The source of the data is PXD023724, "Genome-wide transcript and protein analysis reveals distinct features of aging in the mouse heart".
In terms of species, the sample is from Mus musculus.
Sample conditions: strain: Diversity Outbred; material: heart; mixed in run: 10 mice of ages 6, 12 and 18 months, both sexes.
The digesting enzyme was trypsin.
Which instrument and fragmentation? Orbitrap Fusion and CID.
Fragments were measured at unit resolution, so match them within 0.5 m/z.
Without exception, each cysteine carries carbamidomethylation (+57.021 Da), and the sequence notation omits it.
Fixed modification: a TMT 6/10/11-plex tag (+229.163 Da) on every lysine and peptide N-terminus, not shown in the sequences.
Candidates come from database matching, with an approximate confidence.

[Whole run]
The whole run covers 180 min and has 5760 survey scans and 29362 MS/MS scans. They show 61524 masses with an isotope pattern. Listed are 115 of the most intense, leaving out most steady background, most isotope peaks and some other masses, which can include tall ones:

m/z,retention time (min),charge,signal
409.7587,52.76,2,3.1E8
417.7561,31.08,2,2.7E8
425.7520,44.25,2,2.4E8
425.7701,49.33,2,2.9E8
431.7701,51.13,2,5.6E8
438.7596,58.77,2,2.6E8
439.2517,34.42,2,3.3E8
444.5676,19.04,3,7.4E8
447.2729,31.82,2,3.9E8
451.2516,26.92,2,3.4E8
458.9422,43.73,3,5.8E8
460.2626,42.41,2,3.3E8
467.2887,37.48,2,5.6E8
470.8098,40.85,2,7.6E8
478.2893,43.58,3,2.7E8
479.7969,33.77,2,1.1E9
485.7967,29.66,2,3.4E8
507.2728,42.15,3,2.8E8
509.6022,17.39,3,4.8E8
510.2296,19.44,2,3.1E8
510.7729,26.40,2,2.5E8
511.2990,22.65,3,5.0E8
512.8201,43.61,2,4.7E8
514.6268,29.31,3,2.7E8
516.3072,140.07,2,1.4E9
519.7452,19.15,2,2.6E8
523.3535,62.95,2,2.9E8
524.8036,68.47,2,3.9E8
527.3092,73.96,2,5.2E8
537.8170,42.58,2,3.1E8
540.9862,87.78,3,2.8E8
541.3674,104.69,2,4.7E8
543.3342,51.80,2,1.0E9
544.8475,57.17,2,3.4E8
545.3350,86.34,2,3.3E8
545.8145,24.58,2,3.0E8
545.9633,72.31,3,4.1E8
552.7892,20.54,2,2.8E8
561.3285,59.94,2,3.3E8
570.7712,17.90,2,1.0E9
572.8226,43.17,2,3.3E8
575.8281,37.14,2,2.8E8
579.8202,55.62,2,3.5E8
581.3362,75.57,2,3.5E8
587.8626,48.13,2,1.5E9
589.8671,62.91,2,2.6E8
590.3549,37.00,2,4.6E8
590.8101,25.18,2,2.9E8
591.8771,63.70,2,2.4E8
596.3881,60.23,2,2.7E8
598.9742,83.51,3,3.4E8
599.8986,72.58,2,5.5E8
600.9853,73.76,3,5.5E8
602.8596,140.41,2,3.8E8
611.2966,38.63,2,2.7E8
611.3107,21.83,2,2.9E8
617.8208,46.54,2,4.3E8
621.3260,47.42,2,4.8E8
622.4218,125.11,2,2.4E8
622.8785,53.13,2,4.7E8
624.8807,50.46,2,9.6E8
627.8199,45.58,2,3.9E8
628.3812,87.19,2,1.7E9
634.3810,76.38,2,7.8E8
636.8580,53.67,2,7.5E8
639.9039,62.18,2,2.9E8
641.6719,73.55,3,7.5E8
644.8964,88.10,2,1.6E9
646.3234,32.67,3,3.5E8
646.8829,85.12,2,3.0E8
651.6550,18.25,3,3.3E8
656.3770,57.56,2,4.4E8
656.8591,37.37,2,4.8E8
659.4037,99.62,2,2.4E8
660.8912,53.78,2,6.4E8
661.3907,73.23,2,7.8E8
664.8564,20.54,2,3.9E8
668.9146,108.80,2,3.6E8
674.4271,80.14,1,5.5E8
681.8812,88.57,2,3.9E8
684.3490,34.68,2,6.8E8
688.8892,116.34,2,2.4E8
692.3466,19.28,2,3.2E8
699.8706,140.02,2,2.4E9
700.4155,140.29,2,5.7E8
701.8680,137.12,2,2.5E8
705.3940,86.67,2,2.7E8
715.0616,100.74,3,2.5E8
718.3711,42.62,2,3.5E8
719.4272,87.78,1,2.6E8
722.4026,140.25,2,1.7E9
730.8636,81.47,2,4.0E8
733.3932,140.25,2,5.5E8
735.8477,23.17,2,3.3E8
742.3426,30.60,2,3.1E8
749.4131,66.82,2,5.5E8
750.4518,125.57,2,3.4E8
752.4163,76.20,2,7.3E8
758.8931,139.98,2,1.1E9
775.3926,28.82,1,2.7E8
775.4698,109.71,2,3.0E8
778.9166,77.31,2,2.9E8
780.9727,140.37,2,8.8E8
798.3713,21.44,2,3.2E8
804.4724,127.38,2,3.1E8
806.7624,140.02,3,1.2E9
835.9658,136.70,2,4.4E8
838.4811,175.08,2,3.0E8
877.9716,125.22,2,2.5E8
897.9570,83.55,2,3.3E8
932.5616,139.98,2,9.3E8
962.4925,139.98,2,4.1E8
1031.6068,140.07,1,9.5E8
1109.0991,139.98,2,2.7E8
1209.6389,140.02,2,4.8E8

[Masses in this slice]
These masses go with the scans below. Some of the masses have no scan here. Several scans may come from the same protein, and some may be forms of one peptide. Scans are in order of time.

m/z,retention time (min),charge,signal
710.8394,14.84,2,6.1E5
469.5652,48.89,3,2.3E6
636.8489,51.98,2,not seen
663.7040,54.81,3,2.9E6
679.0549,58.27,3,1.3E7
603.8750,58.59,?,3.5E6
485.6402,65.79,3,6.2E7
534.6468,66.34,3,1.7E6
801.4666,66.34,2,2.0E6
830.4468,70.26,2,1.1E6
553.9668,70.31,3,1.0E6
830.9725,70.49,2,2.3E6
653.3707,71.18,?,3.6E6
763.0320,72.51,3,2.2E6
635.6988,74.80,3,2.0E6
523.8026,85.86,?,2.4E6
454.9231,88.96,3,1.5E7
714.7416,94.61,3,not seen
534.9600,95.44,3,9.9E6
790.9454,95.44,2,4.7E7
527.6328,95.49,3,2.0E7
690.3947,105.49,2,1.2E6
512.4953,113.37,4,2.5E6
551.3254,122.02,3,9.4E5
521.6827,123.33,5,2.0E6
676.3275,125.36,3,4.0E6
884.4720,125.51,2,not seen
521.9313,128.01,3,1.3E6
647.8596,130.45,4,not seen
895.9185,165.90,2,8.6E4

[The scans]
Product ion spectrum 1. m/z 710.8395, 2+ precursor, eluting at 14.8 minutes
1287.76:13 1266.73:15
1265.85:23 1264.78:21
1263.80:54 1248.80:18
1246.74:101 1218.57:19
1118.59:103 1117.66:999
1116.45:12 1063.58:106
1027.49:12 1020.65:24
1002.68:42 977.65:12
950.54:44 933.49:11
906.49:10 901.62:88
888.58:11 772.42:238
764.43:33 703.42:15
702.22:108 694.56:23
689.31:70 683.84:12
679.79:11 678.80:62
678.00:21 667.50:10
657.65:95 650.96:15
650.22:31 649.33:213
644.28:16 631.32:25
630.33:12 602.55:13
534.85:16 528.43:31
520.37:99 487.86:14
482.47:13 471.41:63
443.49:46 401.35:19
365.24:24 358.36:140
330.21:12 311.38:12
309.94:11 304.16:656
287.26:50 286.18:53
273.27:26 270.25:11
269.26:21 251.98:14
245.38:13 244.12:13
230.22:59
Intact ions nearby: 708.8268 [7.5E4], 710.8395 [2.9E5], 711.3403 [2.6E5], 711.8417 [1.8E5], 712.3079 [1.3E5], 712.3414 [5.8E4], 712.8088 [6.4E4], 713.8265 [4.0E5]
Peak labels: 304.16 (y2 +ER); 520.37 (y4 +TD); 649.33 (y5 +E); 764.43 (y6 +N(deam)); 950.54 (y8 +GE); 1063.58 (y9 +I); 358.36 (b1 +Q); 471.41 (b2 +I); 528.43 (b3 +G); 657.65 (b4 +E); 772.42 (b5 +N(deam)); 901.62 (b6 +E); 1002.68 (b7 +T); 1117.66 (b8 +D); 1246.74 (b9 +E); 286.18 (y2-H2O); 631.32 (y5-H2O); 443.49 (a2); 702.22 (precursor-H2O^2); 650.22 (y5 iso1); 1118.59 (b8 iso1)
Peptide: QIGEN(deam)ETDER
Estimated confidence: secure
Source protein: Talin-2 (Tln2, Q71LX4)

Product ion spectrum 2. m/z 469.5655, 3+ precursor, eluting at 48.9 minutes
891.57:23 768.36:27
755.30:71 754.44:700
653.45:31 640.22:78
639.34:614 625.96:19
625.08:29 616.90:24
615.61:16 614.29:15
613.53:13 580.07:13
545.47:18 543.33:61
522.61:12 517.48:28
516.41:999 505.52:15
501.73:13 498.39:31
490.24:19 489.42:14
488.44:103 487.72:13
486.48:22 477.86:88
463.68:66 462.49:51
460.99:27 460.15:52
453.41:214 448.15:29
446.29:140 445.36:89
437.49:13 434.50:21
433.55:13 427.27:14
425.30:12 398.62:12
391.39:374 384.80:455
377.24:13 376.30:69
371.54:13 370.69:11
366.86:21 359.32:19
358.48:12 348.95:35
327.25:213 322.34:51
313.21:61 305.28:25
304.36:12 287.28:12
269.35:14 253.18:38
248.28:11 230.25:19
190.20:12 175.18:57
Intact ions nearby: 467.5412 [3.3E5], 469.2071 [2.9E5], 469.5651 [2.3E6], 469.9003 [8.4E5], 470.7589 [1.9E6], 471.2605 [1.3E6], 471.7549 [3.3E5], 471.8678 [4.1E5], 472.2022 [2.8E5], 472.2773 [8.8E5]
Peak labels: 175.18 (y1 +R); 322.34 (y2 +F); 453.41 (y3 +M); 639.34 (y4 +W); 754.44 (y5 +D); 891.57 (y6 +H); 446.29 (y6^2); 445.36 (b3 +GAS); 516.41 (b4 +A); 653.45 (b5 +H); 327.25 (b5^2); 768.36 (b6 +D); 384.80 (b6^2); 477.86 (b7^2 +W); 543.33 (b8^2 +M); 616.90 (b9^2 +F); 305.28 (y2-NH3); 498.39 (b4-H2O); 488.44 (a4); 517.48 (b4 iso1); 640.22 (y4 iso1); 755.30 (y5 iso1)
Peptide: GASAHDWMFR
Estimated confidence: secure
Source protein: Branched-chain-amino-acid aminotransferase, mitochondrial (Bcat2, O35855)

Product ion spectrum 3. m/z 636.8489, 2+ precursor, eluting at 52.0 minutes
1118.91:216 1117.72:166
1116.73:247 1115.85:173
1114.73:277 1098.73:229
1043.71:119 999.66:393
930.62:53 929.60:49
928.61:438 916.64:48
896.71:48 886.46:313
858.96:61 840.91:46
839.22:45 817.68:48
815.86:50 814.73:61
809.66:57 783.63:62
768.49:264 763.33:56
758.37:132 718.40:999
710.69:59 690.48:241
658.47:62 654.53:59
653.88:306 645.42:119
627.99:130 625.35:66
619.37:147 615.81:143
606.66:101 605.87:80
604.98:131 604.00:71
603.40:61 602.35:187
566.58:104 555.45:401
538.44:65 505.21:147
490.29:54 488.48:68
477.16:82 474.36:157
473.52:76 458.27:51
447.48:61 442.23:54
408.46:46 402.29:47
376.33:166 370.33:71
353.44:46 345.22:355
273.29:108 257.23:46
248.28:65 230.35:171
Peak labels: 458.27 (y4); 555.45 (y5 +P); 654.53 (y6 +V); 768.49 (y8 +GG); 928.61 (y9 +C); 345.22 (b1 +D); 505.21 (b2 +C); 619.37 (b4 +GG); 718.40 (b5 +V); 886.46 (b7 +PA); 999.66 (b8 +L); 1098.73 (b9 +V); 257.23 (y2-NH3); 370.33 (y3-NH3); 538.44 (y5-NH3); 602.35 (b4-NH3); 477.16 (a2); 627.99 (precursor-H2O^2); 603.40 (b4-NH3 iso1); 929.60 (y9 iso1)
Peptide: DCGGVPALVR
Estimated confidence: secure
Source protein: Splicing regulator ARVCF (Arvcf, P98203)

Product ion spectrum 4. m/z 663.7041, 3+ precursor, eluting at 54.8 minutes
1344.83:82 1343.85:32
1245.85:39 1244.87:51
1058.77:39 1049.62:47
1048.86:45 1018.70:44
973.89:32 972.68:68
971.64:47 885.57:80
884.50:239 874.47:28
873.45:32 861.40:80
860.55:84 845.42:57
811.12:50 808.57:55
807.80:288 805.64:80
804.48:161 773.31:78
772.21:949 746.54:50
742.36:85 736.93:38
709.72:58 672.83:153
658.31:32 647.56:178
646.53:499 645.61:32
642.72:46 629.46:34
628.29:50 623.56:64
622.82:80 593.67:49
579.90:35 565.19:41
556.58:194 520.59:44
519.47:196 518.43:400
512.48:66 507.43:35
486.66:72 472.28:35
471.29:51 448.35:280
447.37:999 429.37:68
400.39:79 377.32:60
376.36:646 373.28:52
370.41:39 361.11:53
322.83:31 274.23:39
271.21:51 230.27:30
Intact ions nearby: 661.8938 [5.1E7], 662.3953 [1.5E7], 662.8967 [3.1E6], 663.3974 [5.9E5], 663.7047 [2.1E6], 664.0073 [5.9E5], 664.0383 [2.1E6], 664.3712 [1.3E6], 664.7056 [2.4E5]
Peak labels: 376.36 (y1 +K); 447.37 (y2 +A); 518.43 (y3 +A); 646.53 (y4 +Q); 373.28 (y5^2 +V); 860.55 (y6 +D); 1018.70 (y8 +SA); 400.39 (b2 +AV); 471.29 (b3 +A); 884.50 (b7); 971.64 (b8 +S); 1058.77 (b9 +S); 622.82 (b11^2 +AD); 1343.85 (b12 +V); 672.83 (b12^2); 772.21 (b14^2 +QA); 807.80 (b15^2 +A); 429.37 (y2-H2O); 556.58 (b10-H2O^2); 377.32 (y1 iso1); 448.35 (y2 iso1); 647.56 (y4 iso1); 885.57 (b7 iso1)
Peptide: AVAQGN(deam)LSSADVQAAK
Estimated confidence: favoured
Could also be: AVAQ(deam)GNLSSADVQAAK, outside chance
The site of the modification is ambiguous.
Source protein: Cytochrome b-c1 complex subunit 2, mitochondrial (Uqcrc2, Q9DB77)

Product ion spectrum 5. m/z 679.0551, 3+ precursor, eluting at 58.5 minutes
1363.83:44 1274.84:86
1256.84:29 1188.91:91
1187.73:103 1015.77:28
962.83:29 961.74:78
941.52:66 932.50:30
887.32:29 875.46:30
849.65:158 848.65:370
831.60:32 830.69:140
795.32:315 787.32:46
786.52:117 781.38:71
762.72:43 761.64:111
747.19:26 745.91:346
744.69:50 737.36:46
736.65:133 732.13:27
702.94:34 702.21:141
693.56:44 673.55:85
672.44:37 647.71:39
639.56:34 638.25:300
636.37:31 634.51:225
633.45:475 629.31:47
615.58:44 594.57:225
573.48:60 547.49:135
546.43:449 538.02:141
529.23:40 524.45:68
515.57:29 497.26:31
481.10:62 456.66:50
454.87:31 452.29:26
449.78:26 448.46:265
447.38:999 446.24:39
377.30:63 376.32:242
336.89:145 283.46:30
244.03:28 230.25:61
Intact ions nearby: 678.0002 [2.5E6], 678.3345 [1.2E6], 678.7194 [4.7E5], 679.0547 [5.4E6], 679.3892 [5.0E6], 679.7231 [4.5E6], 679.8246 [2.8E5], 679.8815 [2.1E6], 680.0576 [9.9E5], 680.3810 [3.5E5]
Peak labels: 376.32 (y1 +K); 447.38 (y2 +A); 546.43 (y3 +V); 633.45 (y4 +S); 761.64 (y5 +Q); 848.65 (y6 +S); 1363.83 (y11); 672.44 (b4); 336.89 (b4^2); 1187.73 (b9); 594.57 (b9^2); 1274.84 (b10 +S); 638.25 (b10^2); 702.21 (b11^2 +Q); 795.32 (b13^2 +SV); 830.69 (b14^2 +A); 615.58 (y4-H2O); 1256.84 (b10-H2O); 736.65 (b12-H2O^2); 538.02 (b8^2 or y8^2); 377.30 (y1 iso1); 448.46 (y2 iso1); 547.49 (y3 iso1); 634.51 (y4 iso1); 762.72 (y5 iso1); 849.65 (y6 iso1); 1188.91 (b9 iso1)
Peptide: RGNN(deam)TTSLLSQSVAK
Estimated confidence: favoured
Could also be: RGN(deam)NTTSLLSQSVAK, outside chance
The site of the modification is ambiguous.
Source protein: Cytochrome b-c1 complex subunit 2, mitochondrial (Uqcrc2, Q9DB77)

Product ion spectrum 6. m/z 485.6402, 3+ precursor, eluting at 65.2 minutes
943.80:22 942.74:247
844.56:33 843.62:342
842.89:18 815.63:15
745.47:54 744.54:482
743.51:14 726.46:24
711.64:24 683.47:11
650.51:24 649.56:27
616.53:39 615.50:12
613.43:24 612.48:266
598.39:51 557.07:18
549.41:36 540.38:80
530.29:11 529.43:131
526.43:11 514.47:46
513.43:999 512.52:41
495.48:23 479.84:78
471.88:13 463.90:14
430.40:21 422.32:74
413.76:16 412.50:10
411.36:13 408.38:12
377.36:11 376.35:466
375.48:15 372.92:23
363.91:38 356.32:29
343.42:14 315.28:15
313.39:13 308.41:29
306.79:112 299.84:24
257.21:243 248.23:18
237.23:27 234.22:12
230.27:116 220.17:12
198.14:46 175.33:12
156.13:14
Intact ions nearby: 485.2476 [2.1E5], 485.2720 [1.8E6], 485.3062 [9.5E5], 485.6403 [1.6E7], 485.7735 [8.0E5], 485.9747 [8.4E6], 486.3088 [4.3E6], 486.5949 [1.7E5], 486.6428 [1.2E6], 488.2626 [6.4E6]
Peak labels: 376.35 (y1 +K); 513.43 (y2 +H); 257.21 (y2^2); 612.48 (y3 +V); 306.79 (y3^2); 711.64 (y4 +V); 356.32 (y4^2); 430.40 (b2 +LS); 529.43 (b3 +V); 616.53 (b4 +S); 744.54 (b5 +Q); 372.92 (b5^2); 843.62 (b6 +V); 422.32 (b6^2); 942.74 (b7 +V); 540.38 (b8^2 +H); 495.48 (y2-H2O); 299.84 (b4-H2O^2); 363.91 (b5-H2O^2); 377.36 (y1 iso1); 514.47 (y2 iso1); 530.29 (b3 iso1); 613.43 (y3 iso1); 745.47 (b5 iso1); 844.56 (b6 iso1); 943.80 (b7 iso1)
Peptide: LSVSQVVHK
Estimated confidence: secure
Source protein: Serine protease inhibitor A3K (Serpina3k, P07759) (or a close relative)

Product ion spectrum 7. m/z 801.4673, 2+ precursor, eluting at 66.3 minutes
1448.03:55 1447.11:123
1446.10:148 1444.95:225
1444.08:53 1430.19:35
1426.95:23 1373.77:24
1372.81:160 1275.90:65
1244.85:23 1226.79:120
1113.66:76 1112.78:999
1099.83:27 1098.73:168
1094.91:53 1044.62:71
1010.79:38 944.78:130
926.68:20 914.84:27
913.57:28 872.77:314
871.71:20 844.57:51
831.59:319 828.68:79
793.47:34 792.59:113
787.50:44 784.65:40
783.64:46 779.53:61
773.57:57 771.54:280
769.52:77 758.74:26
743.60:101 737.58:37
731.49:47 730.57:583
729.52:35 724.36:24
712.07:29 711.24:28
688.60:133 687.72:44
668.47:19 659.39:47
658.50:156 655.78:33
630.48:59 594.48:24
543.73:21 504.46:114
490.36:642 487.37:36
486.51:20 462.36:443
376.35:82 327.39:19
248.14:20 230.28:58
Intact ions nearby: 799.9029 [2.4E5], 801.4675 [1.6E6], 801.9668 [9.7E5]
Peak labels: 376.35 (y1 +K); 504.46 (y2 +Q); 730.57 (y4 +PE); 831.59 (y5 +T); 944.78 (y6 +L); 1112.78 (y8 +PA); 1275.90 (y9 +Y); 327.39 (b1 +P); 490.36 (b2 +Y); 658.50 (b4 +PA); 771.54 (b5 +L); 872.77 (b6 +T); 1098.73 (b8 +PE); 1226.79 (b9 +Q); 486.51 (y2-H2O); 487.37 (y2-NH3); 926.68 (y6-H2O); 1094.91 (y8-H2O); 462.36 (a2); 630.48 (a4); 743.60 (a5); 792.59 (precursor-H2O^2); 659.39 (b4 iso1); 731.49 (y4 iso1); 1099.83 (b8 iso1); 1113.66 (y8 iso1)
Peptide: PYPALTPEQK
Estimated confidence: secure
Source protein: Fructose-bisphosphate aldolase A (Aldoa, P05064)

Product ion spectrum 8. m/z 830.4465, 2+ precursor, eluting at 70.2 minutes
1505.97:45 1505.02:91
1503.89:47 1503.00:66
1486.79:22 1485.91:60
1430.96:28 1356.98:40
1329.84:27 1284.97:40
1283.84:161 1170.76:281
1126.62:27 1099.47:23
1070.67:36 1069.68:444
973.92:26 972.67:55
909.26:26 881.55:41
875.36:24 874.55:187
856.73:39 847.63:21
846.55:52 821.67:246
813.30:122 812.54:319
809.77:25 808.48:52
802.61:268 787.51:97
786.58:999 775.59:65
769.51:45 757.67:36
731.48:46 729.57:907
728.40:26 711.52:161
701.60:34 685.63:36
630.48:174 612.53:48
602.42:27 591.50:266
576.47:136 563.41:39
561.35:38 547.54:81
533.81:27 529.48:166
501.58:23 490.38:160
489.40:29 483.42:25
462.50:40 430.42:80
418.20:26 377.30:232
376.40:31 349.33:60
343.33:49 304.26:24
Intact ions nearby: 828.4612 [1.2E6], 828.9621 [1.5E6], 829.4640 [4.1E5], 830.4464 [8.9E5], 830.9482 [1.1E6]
Peak labels: 304.26 (y2 +ER); 561.35 (y4 +QE); 786.58 (y6 +PQ); 972.67 (y8 +SV); 1069.68 (y9 +P); 1170.76 (y10 +T); 1283.84 (y11 +I); 377.30 (b1 +F); 490.38 (b2 +I); 591.50 (b3 +T); 775.59 (b5 +PS); 874.55 (b6 +V); 1356.98 (b10); 1485.91 (b11 +E); 769.51 (y6-NH3); 757.67 (b5-H2O); 856.73 (b6-H2O); 349.33 (a1); 462.50 (a2); 563.41 (a3); 821.67 (precursor-H2O^2); 787.51 (y6 iso1); 875.36 (b6 iso1); 1070.67 (y9 iso1); 1284.97 (y11 iso1); 1486.79 (b11 iso1)
Peptide: FITPSVPQQEER
Estimated confidence: secure
Source protein: Coiled-coil domain-containing protein 141 (Ccdc141, E9Q8Q6)

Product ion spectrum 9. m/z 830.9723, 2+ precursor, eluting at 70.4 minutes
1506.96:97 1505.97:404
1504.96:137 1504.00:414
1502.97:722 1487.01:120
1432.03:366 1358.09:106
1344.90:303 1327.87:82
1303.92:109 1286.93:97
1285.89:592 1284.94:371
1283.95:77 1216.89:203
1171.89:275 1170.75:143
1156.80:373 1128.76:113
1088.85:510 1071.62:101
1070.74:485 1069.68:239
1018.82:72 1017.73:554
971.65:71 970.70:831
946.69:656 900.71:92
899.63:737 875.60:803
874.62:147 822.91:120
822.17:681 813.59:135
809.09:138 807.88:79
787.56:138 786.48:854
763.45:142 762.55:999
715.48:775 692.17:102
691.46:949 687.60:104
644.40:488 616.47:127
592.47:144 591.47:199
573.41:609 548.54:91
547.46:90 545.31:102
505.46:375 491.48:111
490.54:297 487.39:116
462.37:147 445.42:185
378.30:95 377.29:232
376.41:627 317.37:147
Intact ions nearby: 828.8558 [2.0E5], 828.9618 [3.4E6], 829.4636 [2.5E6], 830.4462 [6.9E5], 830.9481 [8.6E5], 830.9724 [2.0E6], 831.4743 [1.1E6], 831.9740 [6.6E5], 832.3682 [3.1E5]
Peak labels: 376.41 (y1 +K); 505.46 (y2 +E); 691.46 (y3 +W); 762.55 (y4 +A); 875.60 (y5 +L); 946.69 (y6 +A); 1017.73 (y7 +A); 1088.85 (y8 +A); 1216.89 (y9 +Q); 1344.90 (y10 +Q); 317.37 (b1 +S); 445.42 (b2 +Q); 573.41 (b3 +Q); 644.40 (b4 +A); 715.48 (b5 +A); 786.48 (b6 +A); 899.63 (b7 +L); 970.70 (b8 +A); 1156.80 (b9 +W); 1285.89 (b10 +E); 487.39 (y2-H2O); 1327.87 (y10-NH3); 616.47 (a4); 1128.76 (a9); 545.31 (a3 or y8^2); 822.17 (precursor-H2O^2); 763.45 (y4 iso1); 787.56 (b6 iso1); 900.71 (b7 iso1); 971.65 (b8 iso1); 1018.82 (y7 iso1); 1286.93 (b10 iso1)
Peptide: SQQAAALAWEK
Estimated confidence: secure
Source protein: Complement component C6 (C6, E9Q6D8)

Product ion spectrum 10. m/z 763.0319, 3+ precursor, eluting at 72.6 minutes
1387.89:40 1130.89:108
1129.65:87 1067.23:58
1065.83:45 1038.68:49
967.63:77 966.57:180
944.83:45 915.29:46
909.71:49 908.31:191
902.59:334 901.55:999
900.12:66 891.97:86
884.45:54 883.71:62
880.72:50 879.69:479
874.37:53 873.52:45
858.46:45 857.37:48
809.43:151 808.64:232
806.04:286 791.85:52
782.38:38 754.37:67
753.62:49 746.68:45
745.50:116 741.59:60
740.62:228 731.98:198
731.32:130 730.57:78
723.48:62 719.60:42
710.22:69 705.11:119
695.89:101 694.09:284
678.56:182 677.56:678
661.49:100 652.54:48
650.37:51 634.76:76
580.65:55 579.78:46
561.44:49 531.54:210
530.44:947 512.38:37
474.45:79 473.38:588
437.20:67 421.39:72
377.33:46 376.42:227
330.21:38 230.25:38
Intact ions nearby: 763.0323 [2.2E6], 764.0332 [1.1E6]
Peak labels: 376.42 (y1 +K); 473.38 (y2 +P); 530.44 (y3 +G); 677.56 (y4 +F); 808.64 (y5 +M); 966.57 (y7 +SA); 1129.65 (y8 +Y); 694.09 (y10^2 +PC); 650.37 (b3 +PYC); 901.55 (b5 +NH); 579.78 (b7^2 +PC); 661.49 (b8^2 +Y); 705.11 (b9^2 +S); 740.62 (b10^2 +A); 806.04 (b11^2 +M); 908.31 (b13^2 +FG); 512.38 (y3-H2O); 884.45 (b5-NH3); 695.89 (b9-H2O^2); 731.32 (b10-H2O^2); 879.69 (y6 or b12^2); 377.33 (y1 iso1); 474.45 (y2 iso1); 531.54 (y3 iso1); 678.56 (y4 iso1); 902.59 (b5 iso1); 967.63 (y7 iso1)
Peptide: PYCNHPCYSAMFGPK
Estimated confidence: secure
Source protein: Cysteine-rich protein 1 (Crip1, P63254)

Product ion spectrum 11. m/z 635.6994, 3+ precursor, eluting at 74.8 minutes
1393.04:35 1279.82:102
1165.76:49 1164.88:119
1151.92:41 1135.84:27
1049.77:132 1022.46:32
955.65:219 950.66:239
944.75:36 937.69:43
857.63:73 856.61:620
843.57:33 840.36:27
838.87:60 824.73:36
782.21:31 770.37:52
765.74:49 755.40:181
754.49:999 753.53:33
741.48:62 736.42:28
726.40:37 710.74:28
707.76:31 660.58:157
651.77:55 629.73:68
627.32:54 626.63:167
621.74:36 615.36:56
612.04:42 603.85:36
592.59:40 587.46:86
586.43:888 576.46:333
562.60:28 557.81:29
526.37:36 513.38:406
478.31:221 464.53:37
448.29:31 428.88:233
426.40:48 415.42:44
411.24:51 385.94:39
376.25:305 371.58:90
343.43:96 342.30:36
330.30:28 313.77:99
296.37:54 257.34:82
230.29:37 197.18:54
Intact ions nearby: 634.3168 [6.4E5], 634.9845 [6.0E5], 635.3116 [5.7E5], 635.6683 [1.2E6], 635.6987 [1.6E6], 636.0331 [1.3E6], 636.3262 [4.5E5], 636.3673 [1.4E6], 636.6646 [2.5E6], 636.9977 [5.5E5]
Peak labels: 376.25 (y1 +K); 513.38 (y2 +H); 257.34 (y2^2); 626.63 (y3 +I); 313.77 (y3^2); 741.48 (y4 +D); 371.58 (y4^2); 856.61 (y5 +N(deam)); 428.88 (y5^2); 955.65 (y6 +V); 478.31 (y6^2); 1151.92 (y8 +PV); 576.46 (y8^2); 612.04 (y9^2 +A); 660.58 (y10^2 +P); 782.21 (y13^2 +AGD); 343.43 (b1 +L); 586.43 (b4 +AGD); 754.49 (b6 +PA); 426.40 (b7^2 +P); 950.66 (b8 +V); 1049.77 (b9 +V); 1164.88 (b10 +N(deam)); 1279.82 (b11 +D); 1393.04 (b12 +I); 765.74 (b13^2 +H); 937.69 (y6-H2O); 736.42 (b6-H2O); 587.46 (b4 iso1); 755.40 (b6 iso1); 857.63 (y5 iso1); 1165.76 (b10 iso1)
Peptide: LAGDPAPVVN(deam)DIHK
Estimated confidence: secure
Source protein: Dystroglycan 1 (Dag1, Q62165)

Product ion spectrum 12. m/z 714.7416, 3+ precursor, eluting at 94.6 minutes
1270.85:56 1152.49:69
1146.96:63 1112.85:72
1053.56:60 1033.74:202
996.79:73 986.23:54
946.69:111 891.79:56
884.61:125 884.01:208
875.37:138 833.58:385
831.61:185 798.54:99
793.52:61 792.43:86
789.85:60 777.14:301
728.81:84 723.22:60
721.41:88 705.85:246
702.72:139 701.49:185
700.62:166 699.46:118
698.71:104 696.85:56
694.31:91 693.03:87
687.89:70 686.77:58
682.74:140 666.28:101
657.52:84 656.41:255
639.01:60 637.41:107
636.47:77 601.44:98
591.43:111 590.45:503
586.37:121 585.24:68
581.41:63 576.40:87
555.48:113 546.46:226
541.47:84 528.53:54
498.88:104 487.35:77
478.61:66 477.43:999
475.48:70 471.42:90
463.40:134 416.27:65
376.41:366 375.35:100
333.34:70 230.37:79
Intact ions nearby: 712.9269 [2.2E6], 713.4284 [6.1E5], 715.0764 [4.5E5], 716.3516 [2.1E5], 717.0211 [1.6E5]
Peak labels: 376.41 (y1 +K); 477.43 (y2 +T); 590.45 (y3 +L); 831.61 (y5 +LQ); 946.69 (y6 +D); 1033.74 (y7 +S); 581.41 (b3 +LTH); 463.40 (b6^2 +SEQ); 498.88 (b7^2 +A); 555.48 (b8^2 +L); 656.41 (b10^2 +SD); 777.14 (b12^2 +LQ); 833.58 (b13^2 +L); 884.01 (b14^2 +T); 700.62 (y4-H2O); 701.49 (y4-NH3); 546.46 (b8-H2O^2); 478.61 (y2 iso1); 591.43 (y3 iso1)
Peptide: LTHSEQALSDLQLTK
Estimated confidence: secure
Source protein: Thyroid hormone receptor interactor 11 (Trip11, B2RY51)

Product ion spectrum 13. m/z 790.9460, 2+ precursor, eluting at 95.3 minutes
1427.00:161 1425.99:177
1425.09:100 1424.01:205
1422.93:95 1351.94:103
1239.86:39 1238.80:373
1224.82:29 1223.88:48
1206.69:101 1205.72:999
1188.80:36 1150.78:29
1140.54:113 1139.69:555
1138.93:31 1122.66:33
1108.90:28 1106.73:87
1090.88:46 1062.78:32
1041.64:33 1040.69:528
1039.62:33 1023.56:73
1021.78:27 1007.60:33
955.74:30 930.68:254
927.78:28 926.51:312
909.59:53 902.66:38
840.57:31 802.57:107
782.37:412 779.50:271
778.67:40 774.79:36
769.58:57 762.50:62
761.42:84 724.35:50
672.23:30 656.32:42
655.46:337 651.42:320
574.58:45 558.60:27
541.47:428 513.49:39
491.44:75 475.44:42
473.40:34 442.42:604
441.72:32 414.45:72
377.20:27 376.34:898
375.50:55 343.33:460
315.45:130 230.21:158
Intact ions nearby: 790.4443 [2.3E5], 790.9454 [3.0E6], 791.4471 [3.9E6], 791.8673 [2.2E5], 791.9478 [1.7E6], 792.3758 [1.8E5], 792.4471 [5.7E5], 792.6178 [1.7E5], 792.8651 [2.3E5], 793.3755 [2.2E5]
Peak labels: 376.34 (y1 +K); 491.44 (y2 +D); 651.42 (y3 +C); 779.50 (y4 +Q); 926.51 (y5 +F); 1040.69 (y6 +N); 1139.69 (y7 +V); 1238.80 (y8 +V); 343.33 (b1 +L); 442.42 (b2 +V); 541.47 (b3 +V); 655.46 (b4 +N); 802.57 (b5 +F); 930.68 (b6 +Q); 1205.72 (b8 +CD); 473.40 (y2-H2O); 761.42 (y4-H2O); 909.59 (y5-NH3); 1023.56 (y6-NH3); 1122.66 (y7-NH3); 1188.80 (b8-NH3); 315.45 (a1); 414.45 (a2); 513.49 (a3); 902.66 (a6); 1062.78 (a7); 782.37 (precursor-H2O^2); 377.20 (y1 iso1); 656.32 (b4 iso1); 1041.64 (y6 iso1); 1140.54 (y7 iso1); 1206.69 (b8 iso1); 1239.86 (y8 iso1)
Peptide: LVVNFQCDK
Estimated confidence: secure
Source protein: Protein-glutamine gamma-glutamyltransferase 2 (Tgm2, P21981)

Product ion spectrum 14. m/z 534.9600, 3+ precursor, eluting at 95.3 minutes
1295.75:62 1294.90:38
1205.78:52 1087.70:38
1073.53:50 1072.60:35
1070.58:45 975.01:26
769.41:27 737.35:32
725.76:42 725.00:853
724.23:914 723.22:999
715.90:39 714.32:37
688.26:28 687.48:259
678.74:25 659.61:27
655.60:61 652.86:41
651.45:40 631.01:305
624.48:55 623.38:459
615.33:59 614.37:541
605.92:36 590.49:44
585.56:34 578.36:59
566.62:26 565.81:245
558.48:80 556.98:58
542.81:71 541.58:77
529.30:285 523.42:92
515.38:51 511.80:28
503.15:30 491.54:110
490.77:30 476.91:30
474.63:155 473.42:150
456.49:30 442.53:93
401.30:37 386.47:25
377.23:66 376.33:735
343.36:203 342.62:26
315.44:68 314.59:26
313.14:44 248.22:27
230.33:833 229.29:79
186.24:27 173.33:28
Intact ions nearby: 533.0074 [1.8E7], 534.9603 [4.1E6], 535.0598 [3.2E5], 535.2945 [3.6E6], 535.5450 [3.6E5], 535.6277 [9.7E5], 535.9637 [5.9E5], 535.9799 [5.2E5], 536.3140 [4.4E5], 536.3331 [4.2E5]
Peak labels: none made
Peptide: none found

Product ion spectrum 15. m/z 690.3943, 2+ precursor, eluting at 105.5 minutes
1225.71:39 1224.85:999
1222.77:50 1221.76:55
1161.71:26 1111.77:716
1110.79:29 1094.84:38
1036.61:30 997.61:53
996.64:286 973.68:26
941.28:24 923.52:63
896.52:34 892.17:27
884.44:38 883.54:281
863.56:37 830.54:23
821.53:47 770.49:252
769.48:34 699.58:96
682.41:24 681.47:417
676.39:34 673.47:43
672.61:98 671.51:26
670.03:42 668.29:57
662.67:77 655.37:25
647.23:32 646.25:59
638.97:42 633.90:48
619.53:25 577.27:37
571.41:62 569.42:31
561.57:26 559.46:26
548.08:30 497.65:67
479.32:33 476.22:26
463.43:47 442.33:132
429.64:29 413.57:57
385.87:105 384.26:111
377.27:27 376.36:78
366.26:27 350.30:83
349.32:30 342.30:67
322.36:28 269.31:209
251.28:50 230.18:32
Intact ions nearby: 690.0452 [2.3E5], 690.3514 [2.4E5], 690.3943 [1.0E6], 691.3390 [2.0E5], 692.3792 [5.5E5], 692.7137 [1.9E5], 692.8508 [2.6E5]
Peak labels: 269.31 (y2 +LH); 384.26 (y3 +D); 923.52 (y8); 1036.61 (y9 +L); 571.41 (b3 +NLN); 699.58 (b4 +Q); 770.49 (b5 +A); 883.54 (b6 +L); 996.64 (b7 +L); 1111.77 (b8 +D); 1224.85 (b9 +L); 251.28 (y2-H2O); 366.26 (y3-H2O); 479.32 (y4-H2O); 671.51 (a4); 884.44 (b6 iso1); 997.61 (b7 iso1); 1225.71 (b9 iso1)
Peptide: NLNQALLDLH
Estimated confidence: secure
Source protein: Ferritin light chain 1 (Ftl1, P29391)

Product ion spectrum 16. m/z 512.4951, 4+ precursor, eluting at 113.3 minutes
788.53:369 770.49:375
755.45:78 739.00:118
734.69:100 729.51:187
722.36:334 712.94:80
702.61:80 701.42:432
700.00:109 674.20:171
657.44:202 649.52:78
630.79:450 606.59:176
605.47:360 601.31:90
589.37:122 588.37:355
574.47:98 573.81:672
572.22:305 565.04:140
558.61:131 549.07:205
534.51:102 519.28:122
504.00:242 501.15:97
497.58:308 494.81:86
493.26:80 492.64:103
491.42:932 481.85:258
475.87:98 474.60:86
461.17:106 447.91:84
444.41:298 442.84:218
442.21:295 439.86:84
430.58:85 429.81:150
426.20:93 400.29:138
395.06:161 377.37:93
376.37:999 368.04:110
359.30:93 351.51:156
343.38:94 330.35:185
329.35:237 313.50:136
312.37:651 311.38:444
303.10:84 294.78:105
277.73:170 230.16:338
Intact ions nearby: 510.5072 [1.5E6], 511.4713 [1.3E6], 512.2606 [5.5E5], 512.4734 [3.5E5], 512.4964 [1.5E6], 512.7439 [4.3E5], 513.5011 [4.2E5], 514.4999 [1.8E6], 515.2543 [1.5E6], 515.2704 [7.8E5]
Peak labels: 376.37 (y1 +K); 701.42 (y4 +AE(k)S); 788.53 (y5 +S); 630.79 (b9^2); 674.20 (b10^2 +S); 377.37 (y1 iso1); 702.61 (y4 iso1)
Peptide: DFPGSEPYHSAESK plus a potassium ion in place of a proton (+37.956 Da), site not determined
Estimated confidence: probable
Source protein: Septin-4 (Septin4, P28661)

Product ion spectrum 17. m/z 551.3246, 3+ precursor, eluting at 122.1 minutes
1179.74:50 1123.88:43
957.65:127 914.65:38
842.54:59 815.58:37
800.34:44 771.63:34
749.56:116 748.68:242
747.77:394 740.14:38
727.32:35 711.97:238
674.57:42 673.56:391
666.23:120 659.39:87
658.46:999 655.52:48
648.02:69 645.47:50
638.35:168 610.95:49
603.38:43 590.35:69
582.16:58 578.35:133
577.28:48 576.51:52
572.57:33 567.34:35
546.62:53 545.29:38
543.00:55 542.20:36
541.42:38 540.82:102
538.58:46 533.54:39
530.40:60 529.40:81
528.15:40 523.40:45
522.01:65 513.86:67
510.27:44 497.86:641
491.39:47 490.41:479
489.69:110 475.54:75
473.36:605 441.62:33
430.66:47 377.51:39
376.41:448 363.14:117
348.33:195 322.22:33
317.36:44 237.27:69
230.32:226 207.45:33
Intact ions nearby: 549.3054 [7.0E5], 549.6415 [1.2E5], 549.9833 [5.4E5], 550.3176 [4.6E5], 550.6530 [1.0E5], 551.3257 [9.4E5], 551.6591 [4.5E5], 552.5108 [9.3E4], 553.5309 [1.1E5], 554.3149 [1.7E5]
Peak labels: 376.41 (y1 +K); 473.36 (y2 +P); 237.27 (y2^2); 572.57 (y3 +V); 673.56 (y4 +T); 497.86 (y7^2 +IAD(na)); 317.36 (b1 +S); 529.40 (b3 +LV); 658.46 (b4 +E); 771.63 (b5 +I); 842.54 (b6 +A); 490.41 (b7^2 +D(na)); 540.82 (b8^2 +T); 1179.74 (b9 +V); 590.35 (b9^2); 655.52 (y4-H2O); 377.51 (y1 iso1); 659.39 (b4 iso1); 674.57 (y4 iso1)
Peptide: SLVEIADTVPK and a sodium ion in place of a proton (+21.982 Da), position not fixed by the fragments
Estimated confidence: probable
Source protein: Importin-5 (Ipo5, Q8BKC5) (or a close relative)

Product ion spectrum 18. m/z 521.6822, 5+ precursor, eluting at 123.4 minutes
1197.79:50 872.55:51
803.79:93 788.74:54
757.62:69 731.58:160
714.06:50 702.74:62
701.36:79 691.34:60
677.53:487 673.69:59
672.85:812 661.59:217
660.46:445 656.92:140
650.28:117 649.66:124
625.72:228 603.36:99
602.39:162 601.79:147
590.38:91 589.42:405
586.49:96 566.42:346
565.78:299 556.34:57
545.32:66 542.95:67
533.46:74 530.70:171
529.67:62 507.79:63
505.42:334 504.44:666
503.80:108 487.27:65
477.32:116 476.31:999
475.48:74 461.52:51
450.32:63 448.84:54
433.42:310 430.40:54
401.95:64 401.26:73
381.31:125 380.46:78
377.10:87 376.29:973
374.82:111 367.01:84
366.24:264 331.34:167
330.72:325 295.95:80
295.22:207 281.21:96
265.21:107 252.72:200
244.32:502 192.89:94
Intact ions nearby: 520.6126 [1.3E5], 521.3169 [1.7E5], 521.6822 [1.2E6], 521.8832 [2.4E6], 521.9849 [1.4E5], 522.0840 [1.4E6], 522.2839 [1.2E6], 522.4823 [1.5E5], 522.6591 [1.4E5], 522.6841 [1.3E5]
Peak labels: 376.29 (y1 +K); 504.44 (y2 +Q); 252.72 (y2^2); 530.70 (y11^3); 601.79 (y14^3 +GGV); 625.72 (y15^3 +A); 672.85 (y17^3 +AA); 476.31 (b2 +M(ox)V); 589.42 (b3 +L); 295.22 (b3^2); 330.72 (b4^2 +A); 731.58 (b5 +A); 366.24 (b5^2); 487.27 (y2-NH3); 660.46 (b4 or b11^2); 377.10 (y1 iso1); 477.32 (b2 iso1); 590.38 (b3 iso1)
Peptide: M(ox)VLAAAGGVEHQQLLDLAQK with a calcium ion in place of two protons (+37.947 Da) (unlocalised)
Estimated confidence: probable
Source protein: Cytochrome b-c1 complex subunit 1, mitochondrial (Uqcrc1, Q9CZ13)

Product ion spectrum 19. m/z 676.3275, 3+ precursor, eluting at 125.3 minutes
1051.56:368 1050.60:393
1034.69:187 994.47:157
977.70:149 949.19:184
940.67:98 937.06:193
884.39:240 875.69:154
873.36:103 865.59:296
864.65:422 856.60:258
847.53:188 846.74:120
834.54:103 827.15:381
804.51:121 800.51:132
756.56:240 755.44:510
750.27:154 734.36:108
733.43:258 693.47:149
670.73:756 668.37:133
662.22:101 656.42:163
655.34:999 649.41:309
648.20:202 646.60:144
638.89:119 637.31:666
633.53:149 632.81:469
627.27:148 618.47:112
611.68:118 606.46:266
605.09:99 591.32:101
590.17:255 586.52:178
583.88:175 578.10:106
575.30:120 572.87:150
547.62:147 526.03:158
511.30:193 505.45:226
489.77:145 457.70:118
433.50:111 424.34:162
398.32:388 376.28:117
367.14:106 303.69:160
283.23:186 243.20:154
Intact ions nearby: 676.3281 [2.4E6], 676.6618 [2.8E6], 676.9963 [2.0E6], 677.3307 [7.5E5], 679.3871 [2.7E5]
Peak labels: none made
Peptide: no reliable match

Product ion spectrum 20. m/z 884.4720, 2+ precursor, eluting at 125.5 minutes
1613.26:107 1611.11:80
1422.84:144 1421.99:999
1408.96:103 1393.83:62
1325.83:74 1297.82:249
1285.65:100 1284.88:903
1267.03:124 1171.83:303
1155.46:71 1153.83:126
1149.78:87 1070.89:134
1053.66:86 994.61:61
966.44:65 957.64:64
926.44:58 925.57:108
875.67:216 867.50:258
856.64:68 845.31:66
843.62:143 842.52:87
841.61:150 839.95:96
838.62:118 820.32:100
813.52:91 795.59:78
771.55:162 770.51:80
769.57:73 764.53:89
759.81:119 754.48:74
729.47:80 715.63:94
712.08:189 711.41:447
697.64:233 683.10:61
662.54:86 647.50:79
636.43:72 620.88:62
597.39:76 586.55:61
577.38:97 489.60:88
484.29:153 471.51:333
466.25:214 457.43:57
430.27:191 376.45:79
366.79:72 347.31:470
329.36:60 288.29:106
Peak labels: 347.31 (y3 +PAC); 484.29 (y4 +H); 597.39 (y5 +L); 925.57 (y8 +NLT); 1053.66 (y9 +Q); 1297.82 (y11 +PF); 471.51 (b2 +IQ); 715.63 (b4 +PF); 843.62 (b5 +Q); 957.64 (b6 +N); 1070.89 (b7 +L); 1171.83 (b8 +T); 1284.88 (b9 +L); 1421.99 (b10 +H); 711.41 (b10^2); 795.59 (b12^2 +PA); 329.36 (y3-H2O); 466.25 (y4-H2O); 697.64 (b4-H2O); 1153.83 (b8-H2O); 875.67 (precursor-H2O^2); 926.44 (y8 iso1); 1422.84 (b10 iso1)
Peptide: IQPFQNLTLHPAC
Estimated confidence: secure
Source protein: Branched-chain-amino-acid aminotransferase, mitochondrial (Bcat2, O35855)

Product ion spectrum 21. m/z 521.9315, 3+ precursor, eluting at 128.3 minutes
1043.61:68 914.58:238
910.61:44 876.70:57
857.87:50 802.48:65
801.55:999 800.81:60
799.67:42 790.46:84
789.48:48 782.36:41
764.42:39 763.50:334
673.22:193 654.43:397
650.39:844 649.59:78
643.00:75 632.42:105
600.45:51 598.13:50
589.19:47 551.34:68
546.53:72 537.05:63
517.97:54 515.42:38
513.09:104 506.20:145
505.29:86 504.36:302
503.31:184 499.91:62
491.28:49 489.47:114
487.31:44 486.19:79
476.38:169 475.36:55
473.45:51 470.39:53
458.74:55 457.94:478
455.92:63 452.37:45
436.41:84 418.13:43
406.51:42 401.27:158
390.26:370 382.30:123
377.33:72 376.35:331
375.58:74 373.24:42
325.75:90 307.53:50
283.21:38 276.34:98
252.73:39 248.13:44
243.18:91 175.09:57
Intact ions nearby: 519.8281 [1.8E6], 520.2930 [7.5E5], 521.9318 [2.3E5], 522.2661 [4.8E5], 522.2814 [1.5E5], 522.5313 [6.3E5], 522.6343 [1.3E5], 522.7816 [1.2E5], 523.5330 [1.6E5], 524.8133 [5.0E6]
Peak labels: 276.34 (y2 +TR); 390.26 (y3 +N); 650.39 (y5 +EM); 325.75 (y5^2); 763.50 (y6 +L); 382.30 (y6^2); 910.61 (y7 +F); 455.92 (y7^2); 491.28 (b2 +NF); 654.43 (b3 +Y); 801.55 (b4 +F); 401.27 (b4^2); 914.58 (b5 +L); 457.94 (b5^2); 1043.61 (b6 +E); 503.31 (y4-H2O); 473.45 (b2-H2O); 764.42 (y6 iso1); 802.48 (b4 iso1)
Peptide: NFYFLEMNTR
Estimated confidence: secure
Source protein: Propionyl-CoA carboxylase alpha chain, mitochondrial (Pcca, Q91ZA3)

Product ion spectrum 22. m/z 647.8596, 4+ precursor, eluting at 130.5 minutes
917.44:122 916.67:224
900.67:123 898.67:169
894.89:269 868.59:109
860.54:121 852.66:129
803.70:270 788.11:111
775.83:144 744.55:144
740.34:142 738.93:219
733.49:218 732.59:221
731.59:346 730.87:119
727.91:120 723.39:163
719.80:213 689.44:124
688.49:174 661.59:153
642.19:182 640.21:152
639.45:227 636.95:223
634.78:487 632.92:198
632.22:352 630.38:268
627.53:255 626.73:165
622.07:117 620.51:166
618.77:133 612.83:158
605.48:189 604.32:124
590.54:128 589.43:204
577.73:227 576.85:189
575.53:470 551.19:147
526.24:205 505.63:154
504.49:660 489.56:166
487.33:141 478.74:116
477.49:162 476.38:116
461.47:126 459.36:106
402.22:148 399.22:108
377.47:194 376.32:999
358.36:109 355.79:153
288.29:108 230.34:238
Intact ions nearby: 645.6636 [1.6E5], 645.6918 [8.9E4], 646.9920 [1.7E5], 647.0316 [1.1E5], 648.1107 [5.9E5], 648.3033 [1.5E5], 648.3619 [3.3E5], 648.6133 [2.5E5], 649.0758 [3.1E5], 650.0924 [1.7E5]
Peak labels: none made
Peptide: no confident match

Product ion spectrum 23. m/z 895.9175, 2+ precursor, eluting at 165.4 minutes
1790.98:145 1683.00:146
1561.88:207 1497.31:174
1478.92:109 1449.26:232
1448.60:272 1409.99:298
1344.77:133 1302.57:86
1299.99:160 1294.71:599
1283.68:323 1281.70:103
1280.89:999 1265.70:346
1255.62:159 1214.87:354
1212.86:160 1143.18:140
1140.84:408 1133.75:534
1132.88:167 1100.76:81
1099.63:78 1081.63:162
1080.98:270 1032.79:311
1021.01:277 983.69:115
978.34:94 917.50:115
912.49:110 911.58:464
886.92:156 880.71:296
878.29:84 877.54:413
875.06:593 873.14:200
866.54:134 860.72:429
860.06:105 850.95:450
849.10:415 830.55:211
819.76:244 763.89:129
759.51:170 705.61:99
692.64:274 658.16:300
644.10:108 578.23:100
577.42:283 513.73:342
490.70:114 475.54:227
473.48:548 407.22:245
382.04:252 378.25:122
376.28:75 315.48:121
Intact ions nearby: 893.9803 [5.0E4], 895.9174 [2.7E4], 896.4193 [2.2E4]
Peak labels: 759.51 (y6); 1099.63 (y9 +PQD); 1214.87 (y10 +D); 1448.60 (y12 +SF); 577.42 (b3 +ISF); 692.64 (b4 +D); 917.50 (b6 +PQ); 1032.79 (b7 +D); 1133.75 (b8 +T); 1280.89 (b9 +F); 1409.99 (b10 +E); 1081.63 (y9-H2O); 1344.77 (y11-NH3); 1478.92 (b11-H2O); 315.48 (a1); 886.92 (precursor-H2O^2); 578.23 (b3 iso1); 1281.70 (b9 iso1)
Peptide: ISFDPQDTFESEF
Estimated confidence: secure
Source protein: Serine protease inhibitor A3K (Serpina3k, P07759) (or a close relative)

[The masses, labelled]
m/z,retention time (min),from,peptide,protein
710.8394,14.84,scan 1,QIGEN(deam)ETDER,Tln2
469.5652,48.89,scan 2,GASAHDWMFR,Bcat2
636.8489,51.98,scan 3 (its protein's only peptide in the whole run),DCGGVPALVR,Arvcf (rests on one peptide)
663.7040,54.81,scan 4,AVAQGN(deam)LSSADVQAAK (site uncertain),Uqcrc2
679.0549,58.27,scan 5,RGNN(deam)TTSLLSQSVAK (site uncertain),Uqcrc2
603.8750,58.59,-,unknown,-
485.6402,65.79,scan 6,LSVSQVVHK,Serpina3k (or a close relative)
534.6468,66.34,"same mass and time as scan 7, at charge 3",PYPALTPEQK,Aldoa
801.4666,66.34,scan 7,PYPALTPEQK,Aldoa
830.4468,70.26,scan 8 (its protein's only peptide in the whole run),FITPSVPQQEER,Ccdc141 (rests on one peptide)
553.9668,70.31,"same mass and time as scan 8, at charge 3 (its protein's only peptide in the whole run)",FITPSVPQQEER,Ccdc141 (rests on one peptide)
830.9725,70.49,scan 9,SQQAAALAWEK,C6
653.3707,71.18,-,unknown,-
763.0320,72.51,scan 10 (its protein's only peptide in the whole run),PYCNHPCYSAMFGPK,Crip1 (rests on one peptide)
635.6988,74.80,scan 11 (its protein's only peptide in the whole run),LAGDPAPVVN(deam)DIHK,Dag1 (rests on one peptide)
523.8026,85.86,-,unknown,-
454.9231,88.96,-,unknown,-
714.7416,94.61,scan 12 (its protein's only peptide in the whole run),LTHSEQALSDLQLTK,Trip11 (rests on one peptide)
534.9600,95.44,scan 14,unknown,-
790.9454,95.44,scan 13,LVVNFQCDK,Tgm2
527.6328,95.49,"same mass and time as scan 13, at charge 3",LVVNFQCDK,Tgm2
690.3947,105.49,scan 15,NLNQALLDLH,Ftl1
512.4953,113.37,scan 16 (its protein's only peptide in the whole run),DFPGSEPYHSAESK with a potassium ion in place of a proton (+37.956 Da) (unlocalised),Septin4 (rests on one peptide)
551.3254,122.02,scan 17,SLVEIADTVPK + a sodium ion in place of a proton (+21.982 Da) (site open),Ipo5 (or a close relative)
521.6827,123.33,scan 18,M(ox)VLAAAGGVEHQQLLDLAQK with a calcium ion in place of two protons (+37.947 Da); the site is not settled,Uqcrc1
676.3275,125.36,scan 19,unknown,-
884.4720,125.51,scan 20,IQPFQNLTLHPAC,Bcat2
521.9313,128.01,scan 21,NFYFLEMNTR,Pcca
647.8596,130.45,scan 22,unknown,-
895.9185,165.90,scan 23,ISFDPQDTFESEF,Serpina3k (or a close relative)

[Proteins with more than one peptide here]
- Scans 2 and 20: 2 peptides of Branched-chain-amino-acid aminotransferase, mitochondrial (Bcat2, O35855). These scans cover residues 81-93 and 383-392 of its 393 residues.
- Scans 4 and 5: 2 peptides of Cytochrome b-c1 complex subunit 2, mitochondrial (Uqcrc2, Q9DB77). These scans cover residues 301-315 and 360-375 of its 453 residues.
- Scans 6 and 23: 2 peptides of Serine protease inhibitor A3K (Serpina3k, P07759). These scans cover residues 218-230 and 352-360 of its 418 residues. Each could also come from a close relative.